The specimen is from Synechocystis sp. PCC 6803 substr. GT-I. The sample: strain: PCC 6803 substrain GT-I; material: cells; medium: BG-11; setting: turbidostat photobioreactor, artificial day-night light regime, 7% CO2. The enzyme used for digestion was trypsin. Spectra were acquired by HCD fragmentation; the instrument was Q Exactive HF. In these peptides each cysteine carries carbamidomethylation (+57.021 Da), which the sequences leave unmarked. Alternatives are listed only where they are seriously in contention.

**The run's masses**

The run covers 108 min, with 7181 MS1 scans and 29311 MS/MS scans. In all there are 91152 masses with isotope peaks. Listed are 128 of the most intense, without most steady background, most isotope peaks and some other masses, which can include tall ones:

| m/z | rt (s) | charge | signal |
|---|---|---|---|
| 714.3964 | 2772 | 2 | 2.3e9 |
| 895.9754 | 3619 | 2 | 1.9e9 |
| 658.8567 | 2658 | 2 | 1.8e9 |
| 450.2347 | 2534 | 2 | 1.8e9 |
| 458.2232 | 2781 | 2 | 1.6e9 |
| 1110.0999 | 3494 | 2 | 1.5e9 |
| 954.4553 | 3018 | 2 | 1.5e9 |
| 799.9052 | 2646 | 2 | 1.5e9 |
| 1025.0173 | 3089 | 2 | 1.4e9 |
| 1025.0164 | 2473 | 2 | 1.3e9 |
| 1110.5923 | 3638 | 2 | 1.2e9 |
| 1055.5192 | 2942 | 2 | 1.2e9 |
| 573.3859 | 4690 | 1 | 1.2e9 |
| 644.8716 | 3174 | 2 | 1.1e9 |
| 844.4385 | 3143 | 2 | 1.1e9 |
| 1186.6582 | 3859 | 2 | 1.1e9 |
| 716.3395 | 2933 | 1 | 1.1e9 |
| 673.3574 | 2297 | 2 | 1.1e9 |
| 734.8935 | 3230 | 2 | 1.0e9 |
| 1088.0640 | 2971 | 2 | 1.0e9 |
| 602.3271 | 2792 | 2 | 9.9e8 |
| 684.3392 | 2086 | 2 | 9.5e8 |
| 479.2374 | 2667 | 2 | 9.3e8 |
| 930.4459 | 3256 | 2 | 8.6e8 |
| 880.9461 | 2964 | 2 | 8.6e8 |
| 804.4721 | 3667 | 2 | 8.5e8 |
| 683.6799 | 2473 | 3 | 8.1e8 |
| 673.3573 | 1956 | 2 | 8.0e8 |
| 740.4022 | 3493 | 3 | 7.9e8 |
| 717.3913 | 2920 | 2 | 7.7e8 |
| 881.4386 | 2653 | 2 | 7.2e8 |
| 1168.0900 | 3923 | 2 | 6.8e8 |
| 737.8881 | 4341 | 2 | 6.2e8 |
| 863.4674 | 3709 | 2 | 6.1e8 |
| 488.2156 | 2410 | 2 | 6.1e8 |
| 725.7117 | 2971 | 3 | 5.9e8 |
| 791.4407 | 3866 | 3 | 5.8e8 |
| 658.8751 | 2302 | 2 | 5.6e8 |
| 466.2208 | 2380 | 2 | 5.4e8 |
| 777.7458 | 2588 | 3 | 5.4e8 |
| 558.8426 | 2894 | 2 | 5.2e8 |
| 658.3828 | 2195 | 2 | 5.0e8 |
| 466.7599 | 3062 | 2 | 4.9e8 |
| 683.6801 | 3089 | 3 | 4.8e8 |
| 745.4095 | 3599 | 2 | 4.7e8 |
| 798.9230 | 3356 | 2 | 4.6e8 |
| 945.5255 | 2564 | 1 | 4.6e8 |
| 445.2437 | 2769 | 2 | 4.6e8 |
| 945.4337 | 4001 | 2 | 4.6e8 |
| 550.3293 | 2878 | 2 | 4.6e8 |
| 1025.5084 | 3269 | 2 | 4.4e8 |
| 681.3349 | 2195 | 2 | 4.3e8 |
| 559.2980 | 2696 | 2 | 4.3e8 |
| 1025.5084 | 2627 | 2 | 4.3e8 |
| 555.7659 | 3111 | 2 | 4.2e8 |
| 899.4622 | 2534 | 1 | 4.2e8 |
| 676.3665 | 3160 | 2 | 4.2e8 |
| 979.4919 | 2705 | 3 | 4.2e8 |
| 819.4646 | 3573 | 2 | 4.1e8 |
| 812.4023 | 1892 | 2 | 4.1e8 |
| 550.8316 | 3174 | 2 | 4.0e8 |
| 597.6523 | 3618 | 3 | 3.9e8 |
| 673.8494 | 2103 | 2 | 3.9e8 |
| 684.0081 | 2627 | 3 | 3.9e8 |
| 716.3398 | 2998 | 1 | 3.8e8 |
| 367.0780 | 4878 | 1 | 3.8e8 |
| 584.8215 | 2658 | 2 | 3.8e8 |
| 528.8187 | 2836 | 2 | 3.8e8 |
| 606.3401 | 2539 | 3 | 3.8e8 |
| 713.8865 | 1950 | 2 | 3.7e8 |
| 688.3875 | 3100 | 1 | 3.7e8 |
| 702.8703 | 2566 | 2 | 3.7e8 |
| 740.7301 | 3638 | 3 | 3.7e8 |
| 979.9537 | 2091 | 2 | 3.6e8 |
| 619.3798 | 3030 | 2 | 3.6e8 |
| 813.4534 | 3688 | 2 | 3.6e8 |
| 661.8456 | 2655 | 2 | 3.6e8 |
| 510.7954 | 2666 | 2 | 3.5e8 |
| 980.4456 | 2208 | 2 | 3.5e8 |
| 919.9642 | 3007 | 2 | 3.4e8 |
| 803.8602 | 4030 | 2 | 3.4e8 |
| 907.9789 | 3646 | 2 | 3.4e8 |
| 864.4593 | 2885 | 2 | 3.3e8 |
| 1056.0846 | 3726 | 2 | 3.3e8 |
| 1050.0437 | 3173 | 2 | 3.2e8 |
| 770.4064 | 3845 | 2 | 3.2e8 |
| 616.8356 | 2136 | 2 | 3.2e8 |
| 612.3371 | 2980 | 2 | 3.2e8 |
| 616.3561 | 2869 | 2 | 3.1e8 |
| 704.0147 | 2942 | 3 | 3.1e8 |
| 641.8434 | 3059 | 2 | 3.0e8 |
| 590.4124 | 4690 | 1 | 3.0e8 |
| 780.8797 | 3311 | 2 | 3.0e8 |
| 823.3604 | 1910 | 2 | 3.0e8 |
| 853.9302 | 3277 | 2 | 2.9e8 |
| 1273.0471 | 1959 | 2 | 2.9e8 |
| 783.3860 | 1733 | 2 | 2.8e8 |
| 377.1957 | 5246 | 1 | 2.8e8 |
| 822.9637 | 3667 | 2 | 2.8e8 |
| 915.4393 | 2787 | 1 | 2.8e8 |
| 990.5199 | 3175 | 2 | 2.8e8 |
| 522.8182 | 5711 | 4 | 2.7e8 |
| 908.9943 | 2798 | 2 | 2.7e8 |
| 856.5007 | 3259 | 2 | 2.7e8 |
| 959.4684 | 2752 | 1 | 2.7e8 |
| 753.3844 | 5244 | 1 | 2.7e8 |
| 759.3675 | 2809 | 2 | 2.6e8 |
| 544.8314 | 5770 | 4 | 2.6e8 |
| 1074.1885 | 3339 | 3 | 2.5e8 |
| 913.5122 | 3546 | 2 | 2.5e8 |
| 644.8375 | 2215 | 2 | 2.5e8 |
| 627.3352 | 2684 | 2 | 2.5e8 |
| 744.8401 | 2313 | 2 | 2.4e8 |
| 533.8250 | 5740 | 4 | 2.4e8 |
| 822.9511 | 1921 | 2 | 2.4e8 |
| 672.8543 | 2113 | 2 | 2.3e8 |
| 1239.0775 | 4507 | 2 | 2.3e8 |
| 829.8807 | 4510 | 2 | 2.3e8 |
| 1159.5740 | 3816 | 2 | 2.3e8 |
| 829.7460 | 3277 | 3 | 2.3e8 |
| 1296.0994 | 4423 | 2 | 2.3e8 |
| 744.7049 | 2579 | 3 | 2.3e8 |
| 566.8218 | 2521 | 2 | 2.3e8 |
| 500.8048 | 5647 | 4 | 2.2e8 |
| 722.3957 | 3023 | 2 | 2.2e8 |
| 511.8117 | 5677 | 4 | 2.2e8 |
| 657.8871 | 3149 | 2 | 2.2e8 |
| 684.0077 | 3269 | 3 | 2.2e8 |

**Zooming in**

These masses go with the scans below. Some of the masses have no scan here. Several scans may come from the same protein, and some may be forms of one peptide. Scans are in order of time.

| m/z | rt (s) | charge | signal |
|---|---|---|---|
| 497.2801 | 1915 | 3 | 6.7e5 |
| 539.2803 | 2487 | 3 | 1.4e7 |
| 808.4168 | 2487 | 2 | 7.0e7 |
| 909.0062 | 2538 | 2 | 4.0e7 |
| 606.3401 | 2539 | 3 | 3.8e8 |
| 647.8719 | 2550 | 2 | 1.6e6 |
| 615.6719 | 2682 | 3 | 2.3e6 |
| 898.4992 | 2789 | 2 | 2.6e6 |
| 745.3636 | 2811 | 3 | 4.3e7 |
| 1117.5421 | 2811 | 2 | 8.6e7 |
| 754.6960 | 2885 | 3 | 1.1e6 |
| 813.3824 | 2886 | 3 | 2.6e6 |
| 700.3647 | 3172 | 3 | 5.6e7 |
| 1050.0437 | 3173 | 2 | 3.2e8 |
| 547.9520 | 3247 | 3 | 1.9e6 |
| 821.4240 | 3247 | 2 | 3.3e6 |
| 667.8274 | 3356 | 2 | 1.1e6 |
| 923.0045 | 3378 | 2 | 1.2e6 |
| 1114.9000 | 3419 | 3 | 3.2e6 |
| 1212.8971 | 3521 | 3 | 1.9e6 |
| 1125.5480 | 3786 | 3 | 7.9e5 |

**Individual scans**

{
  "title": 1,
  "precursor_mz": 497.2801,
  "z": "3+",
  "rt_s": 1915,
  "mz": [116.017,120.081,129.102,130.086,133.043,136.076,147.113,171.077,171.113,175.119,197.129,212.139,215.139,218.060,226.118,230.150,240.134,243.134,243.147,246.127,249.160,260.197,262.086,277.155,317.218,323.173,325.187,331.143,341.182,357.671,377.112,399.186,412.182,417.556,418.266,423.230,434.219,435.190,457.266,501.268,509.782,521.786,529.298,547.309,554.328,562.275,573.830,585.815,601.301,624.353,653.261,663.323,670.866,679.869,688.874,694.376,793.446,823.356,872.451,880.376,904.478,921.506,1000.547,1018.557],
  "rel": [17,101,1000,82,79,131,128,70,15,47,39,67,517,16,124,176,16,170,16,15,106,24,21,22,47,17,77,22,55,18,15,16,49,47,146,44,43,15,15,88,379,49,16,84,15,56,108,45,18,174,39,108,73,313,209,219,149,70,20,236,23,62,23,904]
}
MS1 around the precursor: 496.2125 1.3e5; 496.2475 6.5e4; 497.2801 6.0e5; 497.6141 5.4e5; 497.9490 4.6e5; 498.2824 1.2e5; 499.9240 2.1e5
Peptide call: LETKPQVFETGIK (prob. 99%)
Protein: ATP synthase subunit beta (atpD, P26527)
What each peak is:
ion	m/z
y1	147.113
y2	260.197
y3	317.218
y4	418.266
y5	547.309
y6	694.376
y7	793.446
y8	921.506
y9	1018.557
y9^2	509.782
y10^2	573.830
y11^2	624.353
y12^2	688.874
b2	243.134
y1-H2O	129.102
y1-NH3	130.086
y5-H2O	529.298
y8-NH3	904.478
y9-H2O	1000.547
y9-NH3^2	501.268
y12-H2O^2	679.869
a2	215.139
int(GI)	171.113
int(TK-H2O)	212.139
int(PQ)	226.118
int(TK)	230.150
int(PQV)	325.187
int(FETG)	435.190
int(PQVFE)	601.301
imm(F)	120.081

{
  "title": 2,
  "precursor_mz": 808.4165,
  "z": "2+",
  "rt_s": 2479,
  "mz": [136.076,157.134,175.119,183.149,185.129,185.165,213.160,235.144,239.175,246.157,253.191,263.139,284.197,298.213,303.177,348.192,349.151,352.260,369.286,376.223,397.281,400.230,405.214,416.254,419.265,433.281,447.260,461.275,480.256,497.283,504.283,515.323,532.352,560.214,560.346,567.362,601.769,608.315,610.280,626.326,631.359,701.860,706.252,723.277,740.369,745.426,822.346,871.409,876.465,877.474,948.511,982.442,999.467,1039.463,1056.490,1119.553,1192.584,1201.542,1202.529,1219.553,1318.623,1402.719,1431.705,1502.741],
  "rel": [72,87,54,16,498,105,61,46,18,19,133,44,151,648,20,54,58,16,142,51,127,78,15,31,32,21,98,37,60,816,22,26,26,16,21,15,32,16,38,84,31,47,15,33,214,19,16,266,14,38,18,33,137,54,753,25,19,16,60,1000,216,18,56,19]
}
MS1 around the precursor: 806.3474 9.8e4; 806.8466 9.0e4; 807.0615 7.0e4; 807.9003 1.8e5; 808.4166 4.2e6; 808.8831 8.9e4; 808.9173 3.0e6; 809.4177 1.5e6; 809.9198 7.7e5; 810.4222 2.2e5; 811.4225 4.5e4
Peptide call: IALVYGQMNEPPGAR (prob. 99%)
Protein: ATP synthase subunit beta (atpD, P26527)
What each peak is:
ion	m/z
y1	175.119
y2	246.157
y3	303.177
y4	400.230
y5	497.283
y6	626.326
y7	740.369
y8	871.409
y9	999.467
y10	1056.490
y11	1219.553
y11^2	610.280
y12	1318.623
y13	1431.705
y14	1502.741
b2	185.129
b3	298.213
b4	397.281
b5	560.346
b7	745.426
b8	876.465
b10	1119.553
y5-NH3	480.256
y6-H2O	608.315
y9-NH3	982.442
y10-NH3	1039.463
y11-H2O	1201.542
y11-NH3	1202.529
y11-NH3^2	601.769
a2	157.134
a4	369.286
a5	532.352
int(LV-CO)	185.165
int(LV)	213.160
int(VY-CO)	235.144
int(VY)	263.139
int(ALV)	284.197
int(YGQ)	349.151
int(LVY)	376.223
int(ALVY)	447.260
imm(Y)	136.076

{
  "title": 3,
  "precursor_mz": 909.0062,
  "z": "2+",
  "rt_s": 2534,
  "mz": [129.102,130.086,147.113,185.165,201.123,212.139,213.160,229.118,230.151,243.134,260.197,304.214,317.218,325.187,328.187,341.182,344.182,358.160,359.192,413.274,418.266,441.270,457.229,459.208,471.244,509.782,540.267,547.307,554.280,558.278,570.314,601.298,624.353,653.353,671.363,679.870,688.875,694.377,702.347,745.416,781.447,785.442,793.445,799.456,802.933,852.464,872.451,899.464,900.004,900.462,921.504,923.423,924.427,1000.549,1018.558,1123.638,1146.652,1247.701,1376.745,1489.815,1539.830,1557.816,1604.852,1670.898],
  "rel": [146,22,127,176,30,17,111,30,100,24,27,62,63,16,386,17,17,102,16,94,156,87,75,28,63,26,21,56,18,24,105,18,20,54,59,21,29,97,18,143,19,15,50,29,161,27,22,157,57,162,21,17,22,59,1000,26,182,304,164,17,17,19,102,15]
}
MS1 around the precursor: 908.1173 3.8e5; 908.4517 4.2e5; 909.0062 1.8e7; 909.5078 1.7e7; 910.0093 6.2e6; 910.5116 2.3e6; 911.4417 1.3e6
Against scan 1, this peptide measures about 327.18 Da heavier. The peaks in common include that scan's y5, y6, y7, y8, y9, y9^2, y11^2 and y12^2. Moved by the same mass: scan 1's b2 to 570.314 (b5 here).
Peptide call: LVDLETKPQVFETGIK (prob. 99%)
Protein: ATP synthase subunit beta (atpD, P26527)
What each peak is:
ion	m/z
y1	147.113
y2	260.197
y3	317.218
y4	418.266
y5	547.307
y6	694.377
y7	793.445
y8	921.504
y9	1018.558
y9^2	509.782
y10	1146.652
y11	1247.701
y11^2	624.353
y12	1376.745
y12^2	688.875
y13	1489.815
y13^2	745.416
y14	1604.852
y14^2	802.933
y15^2	852.464
b2	213.160
b3	328.187
b4	441.270
b5	570.314
b6	671.363
b7	799.456
b10	1123.638
b14	1557.816
b15	1670.898
y1-H2O	129.102
y1-NH3	130.086
y9-H2O	1000.549
y12-H2O^2	679.870
b6-H2O	653.353
b7-H2O	781.447
a2	185.165
a4	413.274
precursor-H2O^2	900.004
int(DL-CO)	201.123
int(TK-H2O)	212.139
int(DL)	229.118
int(TK)	230.151
int(LE)	243.134
int(PQV)	325.187
int(ETK-H2O)	341.182
int(LET)	344.182
int(DLE)	358.160
int(ETK)	359.192
int(VDLE)	457.229
int(DLET)	459.208
int(PQVFE)	601.298
int(PQVFET)	702.347

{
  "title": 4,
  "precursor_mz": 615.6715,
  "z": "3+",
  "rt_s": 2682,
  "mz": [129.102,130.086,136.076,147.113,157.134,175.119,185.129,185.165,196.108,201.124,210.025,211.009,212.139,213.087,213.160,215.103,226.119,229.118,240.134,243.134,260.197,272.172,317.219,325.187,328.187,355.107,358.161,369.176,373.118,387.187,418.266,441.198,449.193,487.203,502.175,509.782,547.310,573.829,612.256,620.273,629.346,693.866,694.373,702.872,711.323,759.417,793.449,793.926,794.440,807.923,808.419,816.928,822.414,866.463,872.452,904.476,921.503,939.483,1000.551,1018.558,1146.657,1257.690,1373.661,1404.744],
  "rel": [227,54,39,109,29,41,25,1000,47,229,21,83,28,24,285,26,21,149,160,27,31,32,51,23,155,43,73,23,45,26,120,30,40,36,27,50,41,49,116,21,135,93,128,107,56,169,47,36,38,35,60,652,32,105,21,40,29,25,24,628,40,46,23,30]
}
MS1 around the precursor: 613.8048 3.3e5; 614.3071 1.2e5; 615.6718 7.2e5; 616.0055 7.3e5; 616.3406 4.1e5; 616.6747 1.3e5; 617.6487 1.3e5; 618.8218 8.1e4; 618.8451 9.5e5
Relative to scan 3, the neutral mass is about 27.99 Da heavier. The peaks in common include that scan's y4, y5, y6, y7, y8, y9, y9^2 and y10. Shifted by that mass, divided by the ion's charge: scan 3's y12 to 1404.744, y12^2 to 702.872, y13^2 to 759.417, y14^2 to 816.928, y15^2 to 866.463.
Peptide call: LVDLET(+27.99)KPQVFETGIK (prob. 90%)
Protein: ATP synthase subunit beta (atpD, P26527)
What each peak is:
ion	m/z
y1	147.113
y2	260.197
y3	317.219
y4	418.266
y5	547.310
y6	694.373
y7	793.449
y8	921.503
y9	1018.558
y9^2	509.782
y10	1146.657
y10^2	573.829
y12	1404.744
y12^2	702.872
y13^2	759.417
y14^2	816.928
y15^2	866.463
b2	213.160
b3	328.187
y1-H2O	129.102
y1-NH3	130.086
y4-NH3^2	201.124
y8-NH3	904.476
y9-H2O	1000.551
y11-H2O	1257.690
y11-H2O^2	629.346
y12-H2O^2	693.866
y14-H2O^2	807.923
y14-NH3^2	808.419
a2	185.165
int(VD)	215.103
int(PQ)	226.119
int(DL)	229.118
int(LE)	243.134
int(PQV)	325.187
int(DLE)	358.161
int(ET(+27.99)K-H2O)	369.176
int(ET(+27.99)K)	387.187
int(DLET(+27.99))	487.203

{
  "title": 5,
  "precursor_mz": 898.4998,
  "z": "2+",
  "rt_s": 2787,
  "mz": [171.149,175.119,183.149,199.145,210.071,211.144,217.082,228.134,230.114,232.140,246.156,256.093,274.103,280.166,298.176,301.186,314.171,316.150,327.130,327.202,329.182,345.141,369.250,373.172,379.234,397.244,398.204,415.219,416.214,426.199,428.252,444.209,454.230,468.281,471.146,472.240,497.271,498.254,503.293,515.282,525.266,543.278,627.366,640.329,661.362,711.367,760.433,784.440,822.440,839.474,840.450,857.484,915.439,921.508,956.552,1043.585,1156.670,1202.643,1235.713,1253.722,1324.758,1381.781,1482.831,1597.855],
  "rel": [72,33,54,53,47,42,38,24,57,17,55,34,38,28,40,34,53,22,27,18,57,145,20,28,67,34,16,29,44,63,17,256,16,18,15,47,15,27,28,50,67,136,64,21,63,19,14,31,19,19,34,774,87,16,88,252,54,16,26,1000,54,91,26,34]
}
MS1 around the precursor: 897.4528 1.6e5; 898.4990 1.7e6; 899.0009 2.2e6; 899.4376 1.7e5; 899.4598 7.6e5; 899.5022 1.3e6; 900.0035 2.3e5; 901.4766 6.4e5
Peptide call: VVDTGAPISVPVGTGTLGR (prob. 99%)
Protein: ATP synthase subunit beta (atpD, P26527)
What each peak is:
ion	m/z
y1	175.119
y2	232.140
y5	503.293
y7	661.362
y8	760.433
y9	857.484
y10	956.552
y11	1043.585
y12	1156.670
y13	1253.722
y13^2	627.366
y14	1324.758
y15	1381.781
y16	1482.831
y17	1597.855
b2	199.145
b3	314.171
b4	415.219
b5	472.240
b6	543.278
b7	640.329
b9	840.450
y9-H2O	839.474
y13-H2O	1235.713
b5-H2O	454.230
b6-H2O	525.266
b9-H2O	822.440
b10-H2O	921.508
a2	171.149
a6	515.282
int(PI-CO)	183.149
int(PI)	211.144
int(DT)	217.082
int(TGA)	230.114
int(DTG-H2O)	256.093
int(DTG)	274.103
int(PIS-H2O)	280.166
int(PIS)	298.176
int(VDT)	316.150
int(GTLG)	329.182
int(DTGA)	345.141
int(VDTG)	373.172
int(PISV)	397.244

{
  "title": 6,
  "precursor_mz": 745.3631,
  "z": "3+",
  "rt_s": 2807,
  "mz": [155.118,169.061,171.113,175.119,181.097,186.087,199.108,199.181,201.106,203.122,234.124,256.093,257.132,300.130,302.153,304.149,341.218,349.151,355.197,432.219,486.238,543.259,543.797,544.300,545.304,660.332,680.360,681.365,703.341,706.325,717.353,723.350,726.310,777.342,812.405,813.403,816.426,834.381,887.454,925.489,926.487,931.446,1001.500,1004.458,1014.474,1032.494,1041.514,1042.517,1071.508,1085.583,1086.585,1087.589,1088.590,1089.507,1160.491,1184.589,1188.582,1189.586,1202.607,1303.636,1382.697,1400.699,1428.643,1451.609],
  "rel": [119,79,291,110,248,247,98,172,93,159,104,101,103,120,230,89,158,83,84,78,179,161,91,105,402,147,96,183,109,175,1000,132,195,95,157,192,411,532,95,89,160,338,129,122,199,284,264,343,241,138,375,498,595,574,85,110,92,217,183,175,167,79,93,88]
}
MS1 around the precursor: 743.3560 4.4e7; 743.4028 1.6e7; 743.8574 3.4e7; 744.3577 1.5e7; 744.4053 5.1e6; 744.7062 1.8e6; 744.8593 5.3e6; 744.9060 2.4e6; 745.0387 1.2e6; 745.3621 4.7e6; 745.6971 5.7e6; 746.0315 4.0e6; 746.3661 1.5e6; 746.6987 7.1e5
Peptide call: MPSAVGYQPTLGTDVGDLQER (prob. 99%)
Protein: ATP synthase subunit beta (atpD, P26527)
What each peak is:
ion	m/z
y1	175.119
y3	432.219
y4	545.304
y5	660.332
y6	717.353
y7	816.426
y10	1089.507
y13	1400.699
b5	486.238
b6	543.259
b7	706.325
b8	834.381
b9	931.446
b10	1032.494
b13	1303.636
y10-H2O	1071.508
y13-H2O	1382.697
b10-H2O	1014.474
b12-H2O	1184.589
a2	201.106
int(AV)	171.113
int(PT-H2O)	181.097
int(PT)	199.108
int(GYQ)	349.151
int(PSAV)	355.197

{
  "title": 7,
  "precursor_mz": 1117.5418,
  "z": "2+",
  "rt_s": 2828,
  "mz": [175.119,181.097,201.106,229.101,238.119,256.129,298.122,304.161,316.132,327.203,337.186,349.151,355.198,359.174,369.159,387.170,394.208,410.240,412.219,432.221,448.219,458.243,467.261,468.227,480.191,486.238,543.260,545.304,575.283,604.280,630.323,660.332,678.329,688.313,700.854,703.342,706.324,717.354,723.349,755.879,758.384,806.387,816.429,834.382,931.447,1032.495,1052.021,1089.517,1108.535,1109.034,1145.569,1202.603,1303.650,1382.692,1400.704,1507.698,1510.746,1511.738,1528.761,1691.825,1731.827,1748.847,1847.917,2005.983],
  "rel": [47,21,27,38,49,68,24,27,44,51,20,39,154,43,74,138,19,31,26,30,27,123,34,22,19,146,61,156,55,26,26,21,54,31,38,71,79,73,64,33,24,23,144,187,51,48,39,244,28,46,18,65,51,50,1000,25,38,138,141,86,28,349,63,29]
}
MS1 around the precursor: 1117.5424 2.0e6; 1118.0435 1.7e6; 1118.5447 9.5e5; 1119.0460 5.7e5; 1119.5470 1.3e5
Same neutral mass as scan 6, at another charge and at about the same time. The peaks in common include that scan's y1, y3, y4, y5, y6, y7, y10 and y13.
Peptide call: MPSAVGYQPTLGTDVGDLQER (prob. 99%)
Protein: ATP synthase subunit beta (atpD, P26527)
What each peak is:
ion	m/z
y1	175.119
y2	304.161
y3	432.221
y4	545.304
y5	660.332
y6	717.354
y7	816.429
y10	1089.517
y13	1400.704
y13^2	700.854
y14	1528.761
y15	1691.825
y16	1748.847
y17	1847.917
y19	2005.983
y20^2	1052.021
b2	229.101
b3	316.132
b4	387.170
b5	486.238
b6	543.260
b7	706.324
b8	834.382
b11	1145.569
y13-H2O	1382.692
y14-H2O	1510.746
y14-NH3	1511.738
y14-H2O^2	755.879
y16-NH3	1731.827
b3-H2O	298.122
b4-H2O	369.159
b5-H2O	468.227
b7-H2O	688.313
a2	201.106
a4	359.174
a5	458.243
a7	678.329
a8	806.387
precursor-H2O^2	1108.535
precursor-NH3^2	1109.034
int(PSA-H2O)	238.119
int(PSA)	256.129
int(GYQ)	349.151
int(PSAV)	355.198
int(PSAVG)	412.219
int(VGYQ)	448.219
int(PSAVGY)	575.283

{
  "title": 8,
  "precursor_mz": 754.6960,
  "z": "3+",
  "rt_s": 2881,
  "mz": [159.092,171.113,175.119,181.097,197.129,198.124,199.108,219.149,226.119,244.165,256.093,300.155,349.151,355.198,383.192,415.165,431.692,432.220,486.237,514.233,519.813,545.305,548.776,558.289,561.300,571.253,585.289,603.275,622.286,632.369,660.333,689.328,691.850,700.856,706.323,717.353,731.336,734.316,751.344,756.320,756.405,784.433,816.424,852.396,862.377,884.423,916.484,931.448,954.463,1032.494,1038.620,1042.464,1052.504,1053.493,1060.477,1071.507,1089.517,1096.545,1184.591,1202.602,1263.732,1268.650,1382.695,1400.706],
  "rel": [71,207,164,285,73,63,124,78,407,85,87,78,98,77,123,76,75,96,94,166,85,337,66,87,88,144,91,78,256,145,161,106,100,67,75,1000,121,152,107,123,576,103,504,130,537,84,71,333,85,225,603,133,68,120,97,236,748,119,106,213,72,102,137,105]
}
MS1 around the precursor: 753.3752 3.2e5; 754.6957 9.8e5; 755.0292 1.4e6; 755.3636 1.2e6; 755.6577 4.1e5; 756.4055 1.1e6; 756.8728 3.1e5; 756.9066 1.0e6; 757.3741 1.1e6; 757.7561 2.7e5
Against scan 7, this peptide measures about 28.00 Da heavier. Recurring here: that scan's y3, y4, y5, y6, y7, y10, y13 and y13^2. Moved by the same mass: scan 7's b4 to 415.165, b5 to 514.233, b6 to 571.253, b7 to 734.316, b8 to 862.377.
Peptide call: MPS(+27.99)AVGYQPTLGTDVGDLQER (prob. 70%); (+27.99)-MPSAVGYQPTLGTDVGDLQER (prob. 15%)
Protein: ATP synthase subunit beta (atpD, P26527)
What each peak is under the best match:
ion	m/z
y1	175.119
y3	432.220
y4	545.305
y5	660.333
y6	717.353
y7	816.424
y8	931.448
y9	1032.494
y10	1089.517
y11	1202.602
y13	1400.706
y13^2	700.856
b4	415.165
b5	514.233
b6	571.253
b7	734.316
b8	862.377
b10	1060.477
y10-H2O	1071.507
y11-H2O	1184.591
y13-H2O	1382.695
y13-H2O^2	691.850
b10-H2O	1042.464
a5	486.237
a7	706.323
int(AV)	171.113
int(PT-H2O)	181.097
int(QP-CO)	198.124
int(PT)	199.108
int(QP)	226.119
int(GYQ)	349.151
int(PS(+27.99)AV)	383.192
int(PTLGTD)	585.289
int(PS(+27.99)AVGY)	603.275

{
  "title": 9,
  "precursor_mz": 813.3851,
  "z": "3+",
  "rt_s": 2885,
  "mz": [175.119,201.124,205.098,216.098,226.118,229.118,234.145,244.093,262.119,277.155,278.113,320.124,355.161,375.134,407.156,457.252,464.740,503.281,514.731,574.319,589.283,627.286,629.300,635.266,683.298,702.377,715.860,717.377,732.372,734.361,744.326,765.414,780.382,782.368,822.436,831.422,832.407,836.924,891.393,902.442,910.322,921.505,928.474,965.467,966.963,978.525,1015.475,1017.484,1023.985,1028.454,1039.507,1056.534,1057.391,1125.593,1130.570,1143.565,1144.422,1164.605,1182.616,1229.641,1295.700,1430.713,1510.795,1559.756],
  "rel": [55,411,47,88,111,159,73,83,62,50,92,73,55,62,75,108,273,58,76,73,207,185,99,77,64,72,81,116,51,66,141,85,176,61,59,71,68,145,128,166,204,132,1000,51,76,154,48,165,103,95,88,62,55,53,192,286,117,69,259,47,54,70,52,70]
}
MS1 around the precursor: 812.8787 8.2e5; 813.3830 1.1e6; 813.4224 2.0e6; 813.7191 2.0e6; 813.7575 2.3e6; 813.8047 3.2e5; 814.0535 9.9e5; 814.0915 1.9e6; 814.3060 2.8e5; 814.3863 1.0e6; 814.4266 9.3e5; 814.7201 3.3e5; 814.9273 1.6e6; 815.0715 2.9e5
Peptide call: DLYNEMIESNVINADKPEESK (prob. 99%)
Protein: ATP synthase subunit beta (atpD, P26527)
What each peak is:
ion	m/z
y2	234.145
y5	589.283
y6	717.377
y7	832.407
y9	1017.484
y10	1130.570
y11	1229.641
y13	1430.713
y13^2	715.860
y14	1559.756
y14^2	780.382
y15^2	836.924
y16^2	902.442
y17^2	966.963
y18^2	1023.985
b2	229.118
b5	635.266
y18-NH3^2	1015.475
a2	201.124
int(NEM)	375.134
int(YNE)	407.156

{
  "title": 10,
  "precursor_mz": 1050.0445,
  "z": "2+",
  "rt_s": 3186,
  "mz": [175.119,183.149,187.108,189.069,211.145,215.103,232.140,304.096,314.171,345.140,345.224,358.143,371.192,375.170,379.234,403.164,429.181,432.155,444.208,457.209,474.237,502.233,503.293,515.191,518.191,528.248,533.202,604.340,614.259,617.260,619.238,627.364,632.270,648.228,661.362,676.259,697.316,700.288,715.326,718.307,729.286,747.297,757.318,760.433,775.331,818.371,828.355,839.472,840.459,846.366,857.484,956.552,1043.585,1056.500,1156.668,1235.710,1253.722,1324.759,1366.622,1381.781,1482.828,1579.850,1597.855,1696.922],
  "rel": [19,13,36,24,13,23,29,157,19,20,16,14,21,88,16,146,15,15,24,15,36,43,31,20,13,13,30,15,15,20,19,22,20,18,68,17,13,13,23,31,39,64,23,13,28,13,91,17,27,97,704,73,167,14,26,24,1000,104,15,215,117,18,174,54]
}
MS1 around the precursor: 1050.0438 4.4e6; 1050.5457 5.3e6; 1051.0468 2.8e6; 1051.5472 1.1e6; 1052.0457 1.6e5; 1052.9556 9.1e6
Relative to scan 5, the neutral mass is about 303.09 Da heavier. Shared peaks include scan 5's y11, y12, y13, y13^2, y14, y15, y16 and y17. Shifted by that mass: scan 5's b2 to 502.233 (b5 here), b3 to 617.260 (b6 here), b4 to 718.307 (b7 here), b5 to 775.331 (b8 here), b6 to 846.366 (b9 here).
Peptide call: GMDVVDTGAPISVPVGTGTLGR (prob. 99%)
Protein: ATP synthase subunit beta (atpD, P26527)
What each peak is:
ion	m/z
y1	175.119
y2	232.140
y3	345.224
y5	503.293
y6	604.340
y7	661.362
y8	760.433
y9	857.484
y10	956.552
y11	1043.585
y12	1156.668
y13	1253.722
y13^2	627.364
y14	1324.759
y15	1381.781
y16	1482.828
y17	1597.855
y18	1696.922
b2	189.069
b3	304.096
b4	403.164
b5	502.233
b6	617.260
b7	718.307
b8	775.331
b9	846.366
b11	1056.500
y9-H2O	839.472
y9-NH3	840.459
y13-H2O	1235.710
y17-H2O	1579.850
b8-H2O	757.318
b9-H2O	828.355
a4	375.170
a5	474.237
a9	818.371
int(PI-CO)	183.149
int(SV)	187.108
int(PI)	211.145
int(DV)	215.103
int(DVV)	314.171
int(DTGA)	345.140

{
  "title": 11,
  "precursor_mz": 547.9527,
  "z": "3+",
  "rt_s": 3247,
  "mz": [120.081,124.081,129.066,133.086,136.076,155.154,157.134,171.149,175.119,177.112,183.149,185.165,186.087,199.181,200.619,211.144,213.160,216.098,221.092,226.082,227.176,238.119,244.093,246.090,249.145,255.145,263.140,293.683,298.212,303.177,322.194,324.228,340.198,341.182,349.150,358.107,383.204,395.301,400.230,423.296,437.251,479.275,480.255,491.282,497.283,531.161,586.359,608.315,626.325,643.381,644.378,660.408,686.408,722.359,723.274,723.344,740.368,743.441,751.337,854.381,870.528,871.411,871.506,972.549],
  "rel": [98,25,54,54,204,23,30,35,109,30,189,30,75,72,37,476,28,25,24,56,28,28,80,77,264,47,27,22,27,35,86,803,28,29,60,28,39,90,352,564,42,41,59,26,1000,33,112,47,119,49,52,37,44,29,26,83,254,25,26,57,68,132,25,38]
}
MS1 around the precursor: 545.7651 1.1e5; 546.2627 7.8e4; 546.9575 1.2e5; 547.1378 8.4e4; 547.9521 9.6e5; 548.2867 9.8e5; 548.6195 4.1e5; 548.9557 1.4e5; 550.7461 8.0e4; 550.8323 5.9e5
Against scan 2, the neutral mass is about 26.02 Da heavier. Recurring here: that scan's y1, y3, y4, y5, y6, y7 and y8. Moved by the same mass: that scan's b2 to 211.144, b3 to 324.228, b4 to 423.296, b5 to 586.359.
Peptide call: (+26.02)-IALVYGQMNEPPGAR (prob. 90%)
Protein: ATP synthase subunit beta (atpD, P26527)
What each peak is:
ion	m/z
y1	175.119
y3	303.177
y4	400.230
y4^2	200.619
y5	497.283
y5^2	249.145
y6	626.325
y7	740.368
y8	871.411
b2	211.144
b3	324.228
b4	423.296
b5	586.359
b6	643.381
y4-NH3	383.204
y5-NH3	480.255
y6-H2O	608.315
y7-H2O	722.359
y7-NH3	723.344
y8-NH3	854.381
a2	183.149
a4	395.301
int(GA)	129.066
int(LV-CO)	185.165
int(GQ)	186.087
int(LV)	213.160
int(NE-CO)	216.098
int(YG)	221.092
int(NE-H2O)	226.082
int(NE)	244.093
int(MN)	246.090
int(VY)	263.140
int(YGQ)	349.150
imm(Y)	136.076

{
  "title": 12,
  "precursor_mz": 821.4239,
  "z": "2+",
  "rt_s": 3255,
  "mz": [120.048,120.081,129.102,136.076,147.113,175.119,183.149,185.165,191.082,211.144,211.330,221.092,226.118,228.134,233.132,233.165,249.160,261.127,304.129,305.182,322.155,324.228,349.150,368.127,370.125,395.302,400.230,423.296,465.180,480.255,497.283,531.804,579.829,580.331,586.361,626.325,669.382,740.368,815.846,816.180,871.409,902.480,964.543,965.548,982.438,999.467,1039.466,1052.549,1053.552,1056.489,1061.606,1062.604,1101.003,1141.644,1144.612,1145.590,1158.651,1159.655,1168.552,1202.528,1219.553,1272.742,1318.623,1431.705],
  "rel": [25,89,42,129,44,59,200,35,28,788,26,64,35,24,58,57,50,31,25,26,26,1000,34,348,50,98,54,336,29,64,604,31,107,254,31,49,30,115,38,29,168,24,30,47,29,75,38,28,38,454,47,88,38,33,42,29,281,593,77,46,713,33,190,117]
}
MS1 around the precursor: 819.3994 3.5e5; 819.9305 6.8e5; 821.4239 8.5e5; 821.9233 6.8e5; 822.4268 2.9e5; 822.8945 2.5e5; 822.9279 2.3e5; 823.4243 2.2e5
The same neutral mass as scan 11, at another charge and at about the same time. Shared peaks include that scan's b4, b5, y1, y4, y5, y6, y7 and y8.
Peptide call: (+26.02)-IALVYGQMNEPPGAR (prob. 85%)
Protein: ATP synthase subunit beta (atpD, P26527)
What each peak is:
ion	m/z
y1	175.119
y4	400.230
y5	497.283
y6	626.325
y7	740.368
y8	871.409
y9	999.467
y10	1056.489
y11	1219.553
y12	1318.623
y13	1431.705
b2	211.144
b3	324.228
b4	423.296
b5	586.361
b8	902.480
y5-NH3	480.255
y9-NH3	982.438
y10-NH3	1039.466
y11-NH3	1202.528
a2	183.149
a4	395.302
int(YG)	221.092
int(PGA)	226.118
int(YGQ)	349.150
imm(Y)	136.076

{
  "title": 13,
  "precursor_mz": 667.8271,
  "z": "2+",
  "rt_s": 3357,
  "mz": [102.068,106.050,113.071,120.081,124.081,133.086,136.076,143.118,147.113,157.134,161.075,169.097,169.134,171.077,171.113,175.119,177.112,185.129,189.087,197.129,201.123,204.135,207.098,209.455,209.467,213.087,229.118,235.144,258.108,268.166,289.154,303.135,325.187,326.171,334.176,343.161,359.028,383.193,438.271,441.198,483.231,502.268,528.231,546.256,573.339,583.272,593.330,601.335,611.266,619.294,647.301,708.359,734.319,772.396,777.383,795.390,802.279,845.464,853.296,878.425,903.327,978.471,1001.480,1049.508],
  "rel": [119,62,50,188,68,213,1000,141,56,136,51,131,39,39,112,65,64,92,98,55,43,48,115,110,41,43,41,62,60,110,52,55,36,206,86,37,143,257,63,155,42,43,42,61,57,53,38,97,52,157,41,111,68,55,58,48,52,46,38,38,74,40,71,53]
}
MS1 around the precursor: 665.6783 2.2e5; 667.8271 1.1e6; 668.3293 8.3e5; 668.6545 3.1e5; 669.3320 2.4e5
Peptide call: GIYPAVDPLDSTS (prob. 99%)
Protein: ATP synthase subunit beta (atpD, P26527)
What each peak is:
ion	m/z
y1	106.050
y2	207.098
y6	619.294
y7	734.319
y10	1001.480
b2	171.113
b3	334.176
b5	502.268
b6	601.335
y2-H2O	189.087
a2	143.118
a6	573.339
int(PAV)	268.166
int(DPL)	326.171
int(PAVD)	383.193
int(DPLD)	441.198
int(PAVDPL)	593.330
imm(Y)	136.076

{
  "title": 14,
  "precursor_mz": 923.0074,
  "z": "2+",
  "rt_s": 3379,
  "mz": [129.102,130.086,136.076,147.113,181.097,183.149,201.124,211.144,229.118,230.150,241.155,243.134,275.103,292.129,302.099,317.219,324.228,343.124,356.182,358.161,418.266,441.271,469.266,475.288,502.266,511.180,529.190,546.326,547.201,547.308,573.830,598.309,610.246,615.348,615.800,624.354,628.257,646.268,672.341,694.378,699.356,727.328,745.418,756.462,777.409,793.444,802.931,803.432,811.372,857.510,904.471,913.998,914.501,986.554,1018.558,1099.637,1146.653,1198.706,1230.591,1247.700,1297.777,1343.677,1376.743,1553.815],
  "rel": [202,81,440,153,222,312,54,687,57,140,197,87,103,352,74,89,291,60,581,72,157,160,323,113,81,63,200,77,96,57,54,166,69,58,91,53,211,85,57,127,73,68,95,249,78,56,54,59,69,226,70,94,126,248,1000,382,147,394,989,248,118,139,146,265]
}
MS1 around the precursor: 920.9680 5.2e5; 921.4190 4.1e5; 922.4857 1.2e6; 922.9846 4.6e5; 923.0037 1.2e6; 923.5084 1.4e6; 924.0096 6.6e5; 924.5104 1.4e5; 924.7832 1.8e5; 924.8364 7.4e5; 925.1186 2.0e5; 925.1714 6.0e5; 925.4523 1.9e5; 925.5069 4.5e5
Same neutral mass as scan 4, at another charge, but 12 min later. A modification may sit on another residue here, which would move the fragments between the two sites. Recurring here: scan 4's y3, y4, y5, y6, y7, y9, y10 and y10^2.
Peptide call: (+27.99)-LVDLETKPQVFETGIK (prob. 90%)
Protein: ATP synthase subunit beta (atpD, P26527)
What each peak is:
ion	m/z
y1	147.113
y3	317.219
y4	418.266
y5	547.308
y6	694.378
y7	793.444
y9	1018.558
y10	1146.653
y10^2	573.830
y11	1247.700
y11^2	624.354
y12	1376.743
y13^2	745.418
y14^2	802.931
b2	241.155
b3	356.182
b4	469.266
b5	598.309
b6	699.356
y1-H2O	129.102
y1-NH3	130.086
y8-NH3	904.471
y11-H2O^2	615.348
a4	441.271
precursor-H2O^2	913.998
int(DLE)	358.161
y14^2+i	803.432
precursor-H2O^2+i	914.501

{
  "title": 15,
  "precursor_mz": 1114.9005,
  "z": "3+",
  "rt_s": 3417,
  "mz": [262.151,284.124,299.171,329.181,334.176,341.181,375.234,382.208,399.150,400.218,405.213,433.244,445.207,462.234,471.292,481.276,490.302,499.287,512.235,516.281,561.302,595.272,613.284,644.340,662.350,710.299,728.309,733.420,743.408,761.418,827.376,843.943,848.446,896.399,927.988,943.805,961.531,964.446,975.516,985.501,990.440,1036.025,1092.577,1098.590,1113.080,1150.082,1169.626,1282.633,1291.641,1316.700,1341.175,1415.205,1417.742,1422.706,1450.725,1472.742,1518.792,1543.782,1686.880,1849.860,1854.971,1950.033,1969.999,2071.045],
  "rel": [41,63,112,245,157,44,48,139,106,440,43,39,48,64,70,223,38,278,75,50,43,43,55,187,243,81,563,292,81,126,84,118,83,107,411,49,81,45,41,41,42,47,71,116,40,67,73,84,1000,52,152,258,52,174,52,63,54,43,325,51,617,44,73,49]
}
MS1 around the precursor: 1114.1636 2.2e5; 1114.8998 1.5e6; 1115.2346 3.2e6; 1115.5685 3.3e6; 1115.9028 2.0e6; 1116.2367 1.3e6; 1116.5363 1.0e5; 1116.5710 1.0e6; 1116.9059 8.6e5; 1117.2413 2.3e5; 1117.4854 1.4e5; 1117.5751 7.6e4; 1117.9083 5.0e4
Peptide call: SIQAVYVPADDLTDPAPATTFAHLDGTTVLSR (prob. 99%)
Protein: ATP synthase subunit beta (atpD, P26527)
What each peak is:
ion	m/z
y2	262.151
y3	375.234
y7	733.420
y8	848.446
y9	961.531
y10	1098.590
y11	1169.626
y12	1316.700
y13	1417.742
y14	1518.792
y16	1686.880
y16^2	843.943
y18	1854.971
y18^2	927.988
y19	1969.999
y19^2	985.501
y20	2071.045
y20^2	1036.025
y21^2	1092.577
y22^2	1150.082
y25^2	1291.641
y26^2	1341.175
y27^2	1422.706
b3	329.181
b4	400.218
b5	499.287
b6	662.350
b7	761.418
y25-H2O^2	1282.633
b4-H2O	382.208
b6-H2O	644.340
b7-H2O	743.408
a5	471.292
int(PAD)	284.124
int(QAV)	299.171
int(AVY)	334.176
int(APAT)	341.181
int(PADD)	399.150
int(AVYV)	433.244
int(QAVY)	462.234
int(PADDL)	512.235
int(PADDLT)	613.284

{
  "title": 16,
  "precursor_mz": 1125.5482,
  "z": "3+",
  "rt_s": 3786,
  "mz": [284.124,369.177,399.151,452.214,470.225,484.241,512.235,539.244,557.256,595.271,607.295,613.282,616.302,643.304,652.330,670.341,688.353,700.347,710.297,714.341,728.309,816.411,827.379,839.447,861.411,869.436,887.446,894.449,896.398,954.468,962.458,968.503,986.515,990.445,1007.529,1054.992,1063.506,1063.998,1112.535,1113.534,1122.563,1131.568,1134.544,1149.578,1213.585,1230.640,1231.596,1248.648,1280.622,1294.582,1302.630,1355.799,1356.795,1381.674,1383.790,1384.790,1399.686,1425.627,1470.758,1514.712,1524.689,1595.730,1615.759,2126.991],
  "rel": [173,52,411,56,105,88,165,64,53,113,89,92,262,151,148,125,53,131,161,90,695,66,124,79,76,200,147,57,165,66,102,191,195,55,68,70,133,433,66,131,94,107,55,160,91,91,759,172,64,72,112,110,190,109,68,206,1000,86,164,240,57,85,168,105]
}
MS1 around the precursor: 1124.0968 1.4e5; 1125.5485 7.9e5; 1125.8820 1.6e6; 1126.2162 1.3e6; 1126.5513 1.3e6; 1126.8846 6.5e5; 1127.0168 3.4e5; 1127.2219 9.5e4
Peptide call: EGSITSIQAVYVPADDLTDPAPATTFAHLDGTT (prob. 99%)
Protein: ATP synthase subunit beta (atpD, P26527)
What each peak is:
ion	m/z
y6	643.304
y7	714.341
y8	861.411
y9	962.458
y10	1063.506
y11	1134.544
y12	1231.596
y12^2	616.302
y13	1302.630
y14	1399.686
y14^2	700.347
y15	1514.712
y16	1615.759
y21	2126.991
y21^2	1063.998
y22^2	1113.534
b7	688.353
b8	816.411
b9	887.446
b10	986.515
b11	1149.578
b12	1248.648
y12-H2O	1213.585
y12-H2O^2	607.295
y14-H2O	1381.674
y21-H2O^2	1054.992
b4-H2O	369.177
b5-H2O	470.225
b6-H2O	557.256
b7-H2O	670.341
b9-H2O	869.436
b10-H2O	968.503
b11-H2O	1131.568
b12-H2O	1230.640
int(PAD)	284.124
int(PADD)	399.151
int(PADDL)	512.235
int(PADDLT)	613.282

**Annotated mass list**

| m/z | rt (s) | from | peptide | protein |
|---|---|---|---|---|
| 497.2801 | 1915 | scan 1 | LETKPQVFETGIK | atpD |
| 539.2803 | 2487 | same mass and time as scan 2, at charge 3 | IALVYGQMNEPPGAR | atpD |
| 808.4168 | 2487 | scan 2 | IALVYGQMNEPPGAR | atpD |
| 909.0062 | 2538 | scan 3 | LVDLETKPQVFETGIK | atpD |
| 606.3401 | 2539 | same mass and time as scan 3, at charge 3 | LVDLETKPQVFETGIK | atpD |
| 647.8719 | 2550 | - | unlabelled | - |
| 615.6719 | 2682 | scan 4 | LVDLET(+27.99)KPQVFETGIK | atpD |
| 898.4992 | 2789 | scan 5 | VVDTGAPISVPVGTGTLGR | atpD |
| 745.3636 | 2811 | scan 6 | MPSAVGYQPTLGTDVGDLQER | atpD |
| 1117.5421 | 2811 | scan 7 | MPSAVGYQPTLGTDVGDLQER | atpD |
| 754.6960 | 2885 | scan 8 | MPS(+27.99)AVGYQPTLGTDVGDLQER (site uncertain) | atpD |
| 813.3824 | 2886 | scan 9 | DLYNEMIESNVINADKPEESK | atpD |
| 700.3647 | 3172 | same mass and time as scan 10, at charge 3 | GMDVVDTGAPISVPVGTGTLGR | atpD |
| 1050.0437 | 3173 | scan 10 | GMDVVDTGAPISVPVGTGTLGR | atpD |
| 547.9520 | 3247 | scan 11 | (+26.02)-IALVYGQMNEPPGAR | atpD |
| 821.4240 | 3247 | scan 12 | (+26.02)-IALVYGQMNEPPGAR | atpD |
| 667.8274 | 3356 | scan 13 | GIYPAVDPLDSTS | atpD |
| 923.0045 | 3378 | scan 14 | (+27.99)-LVDLETKPQVFETGIK | atpD |
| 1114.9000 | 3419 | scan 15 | SIQAVYVPADDLTDPAPATTFAHLDGTTVLSR | atpD |
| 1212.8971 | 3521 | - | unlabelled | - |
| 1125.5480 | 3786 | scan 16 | EGSITSIQAVYVPADDLTDPAPATTFAHLDGTT | atpD |

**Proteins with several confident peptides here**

- Scans 1, 2, 3, 4, 5, 6, 7, 8, 9, 10, 11, 12, 13, 14, 15 and 16: 10 peptides of ATP synthase subunit beta (atpD, P26527). These scans cover residues 78-99, 129-144, 201-236, 282-302, 308-344 and 350-362 of its 483 residues.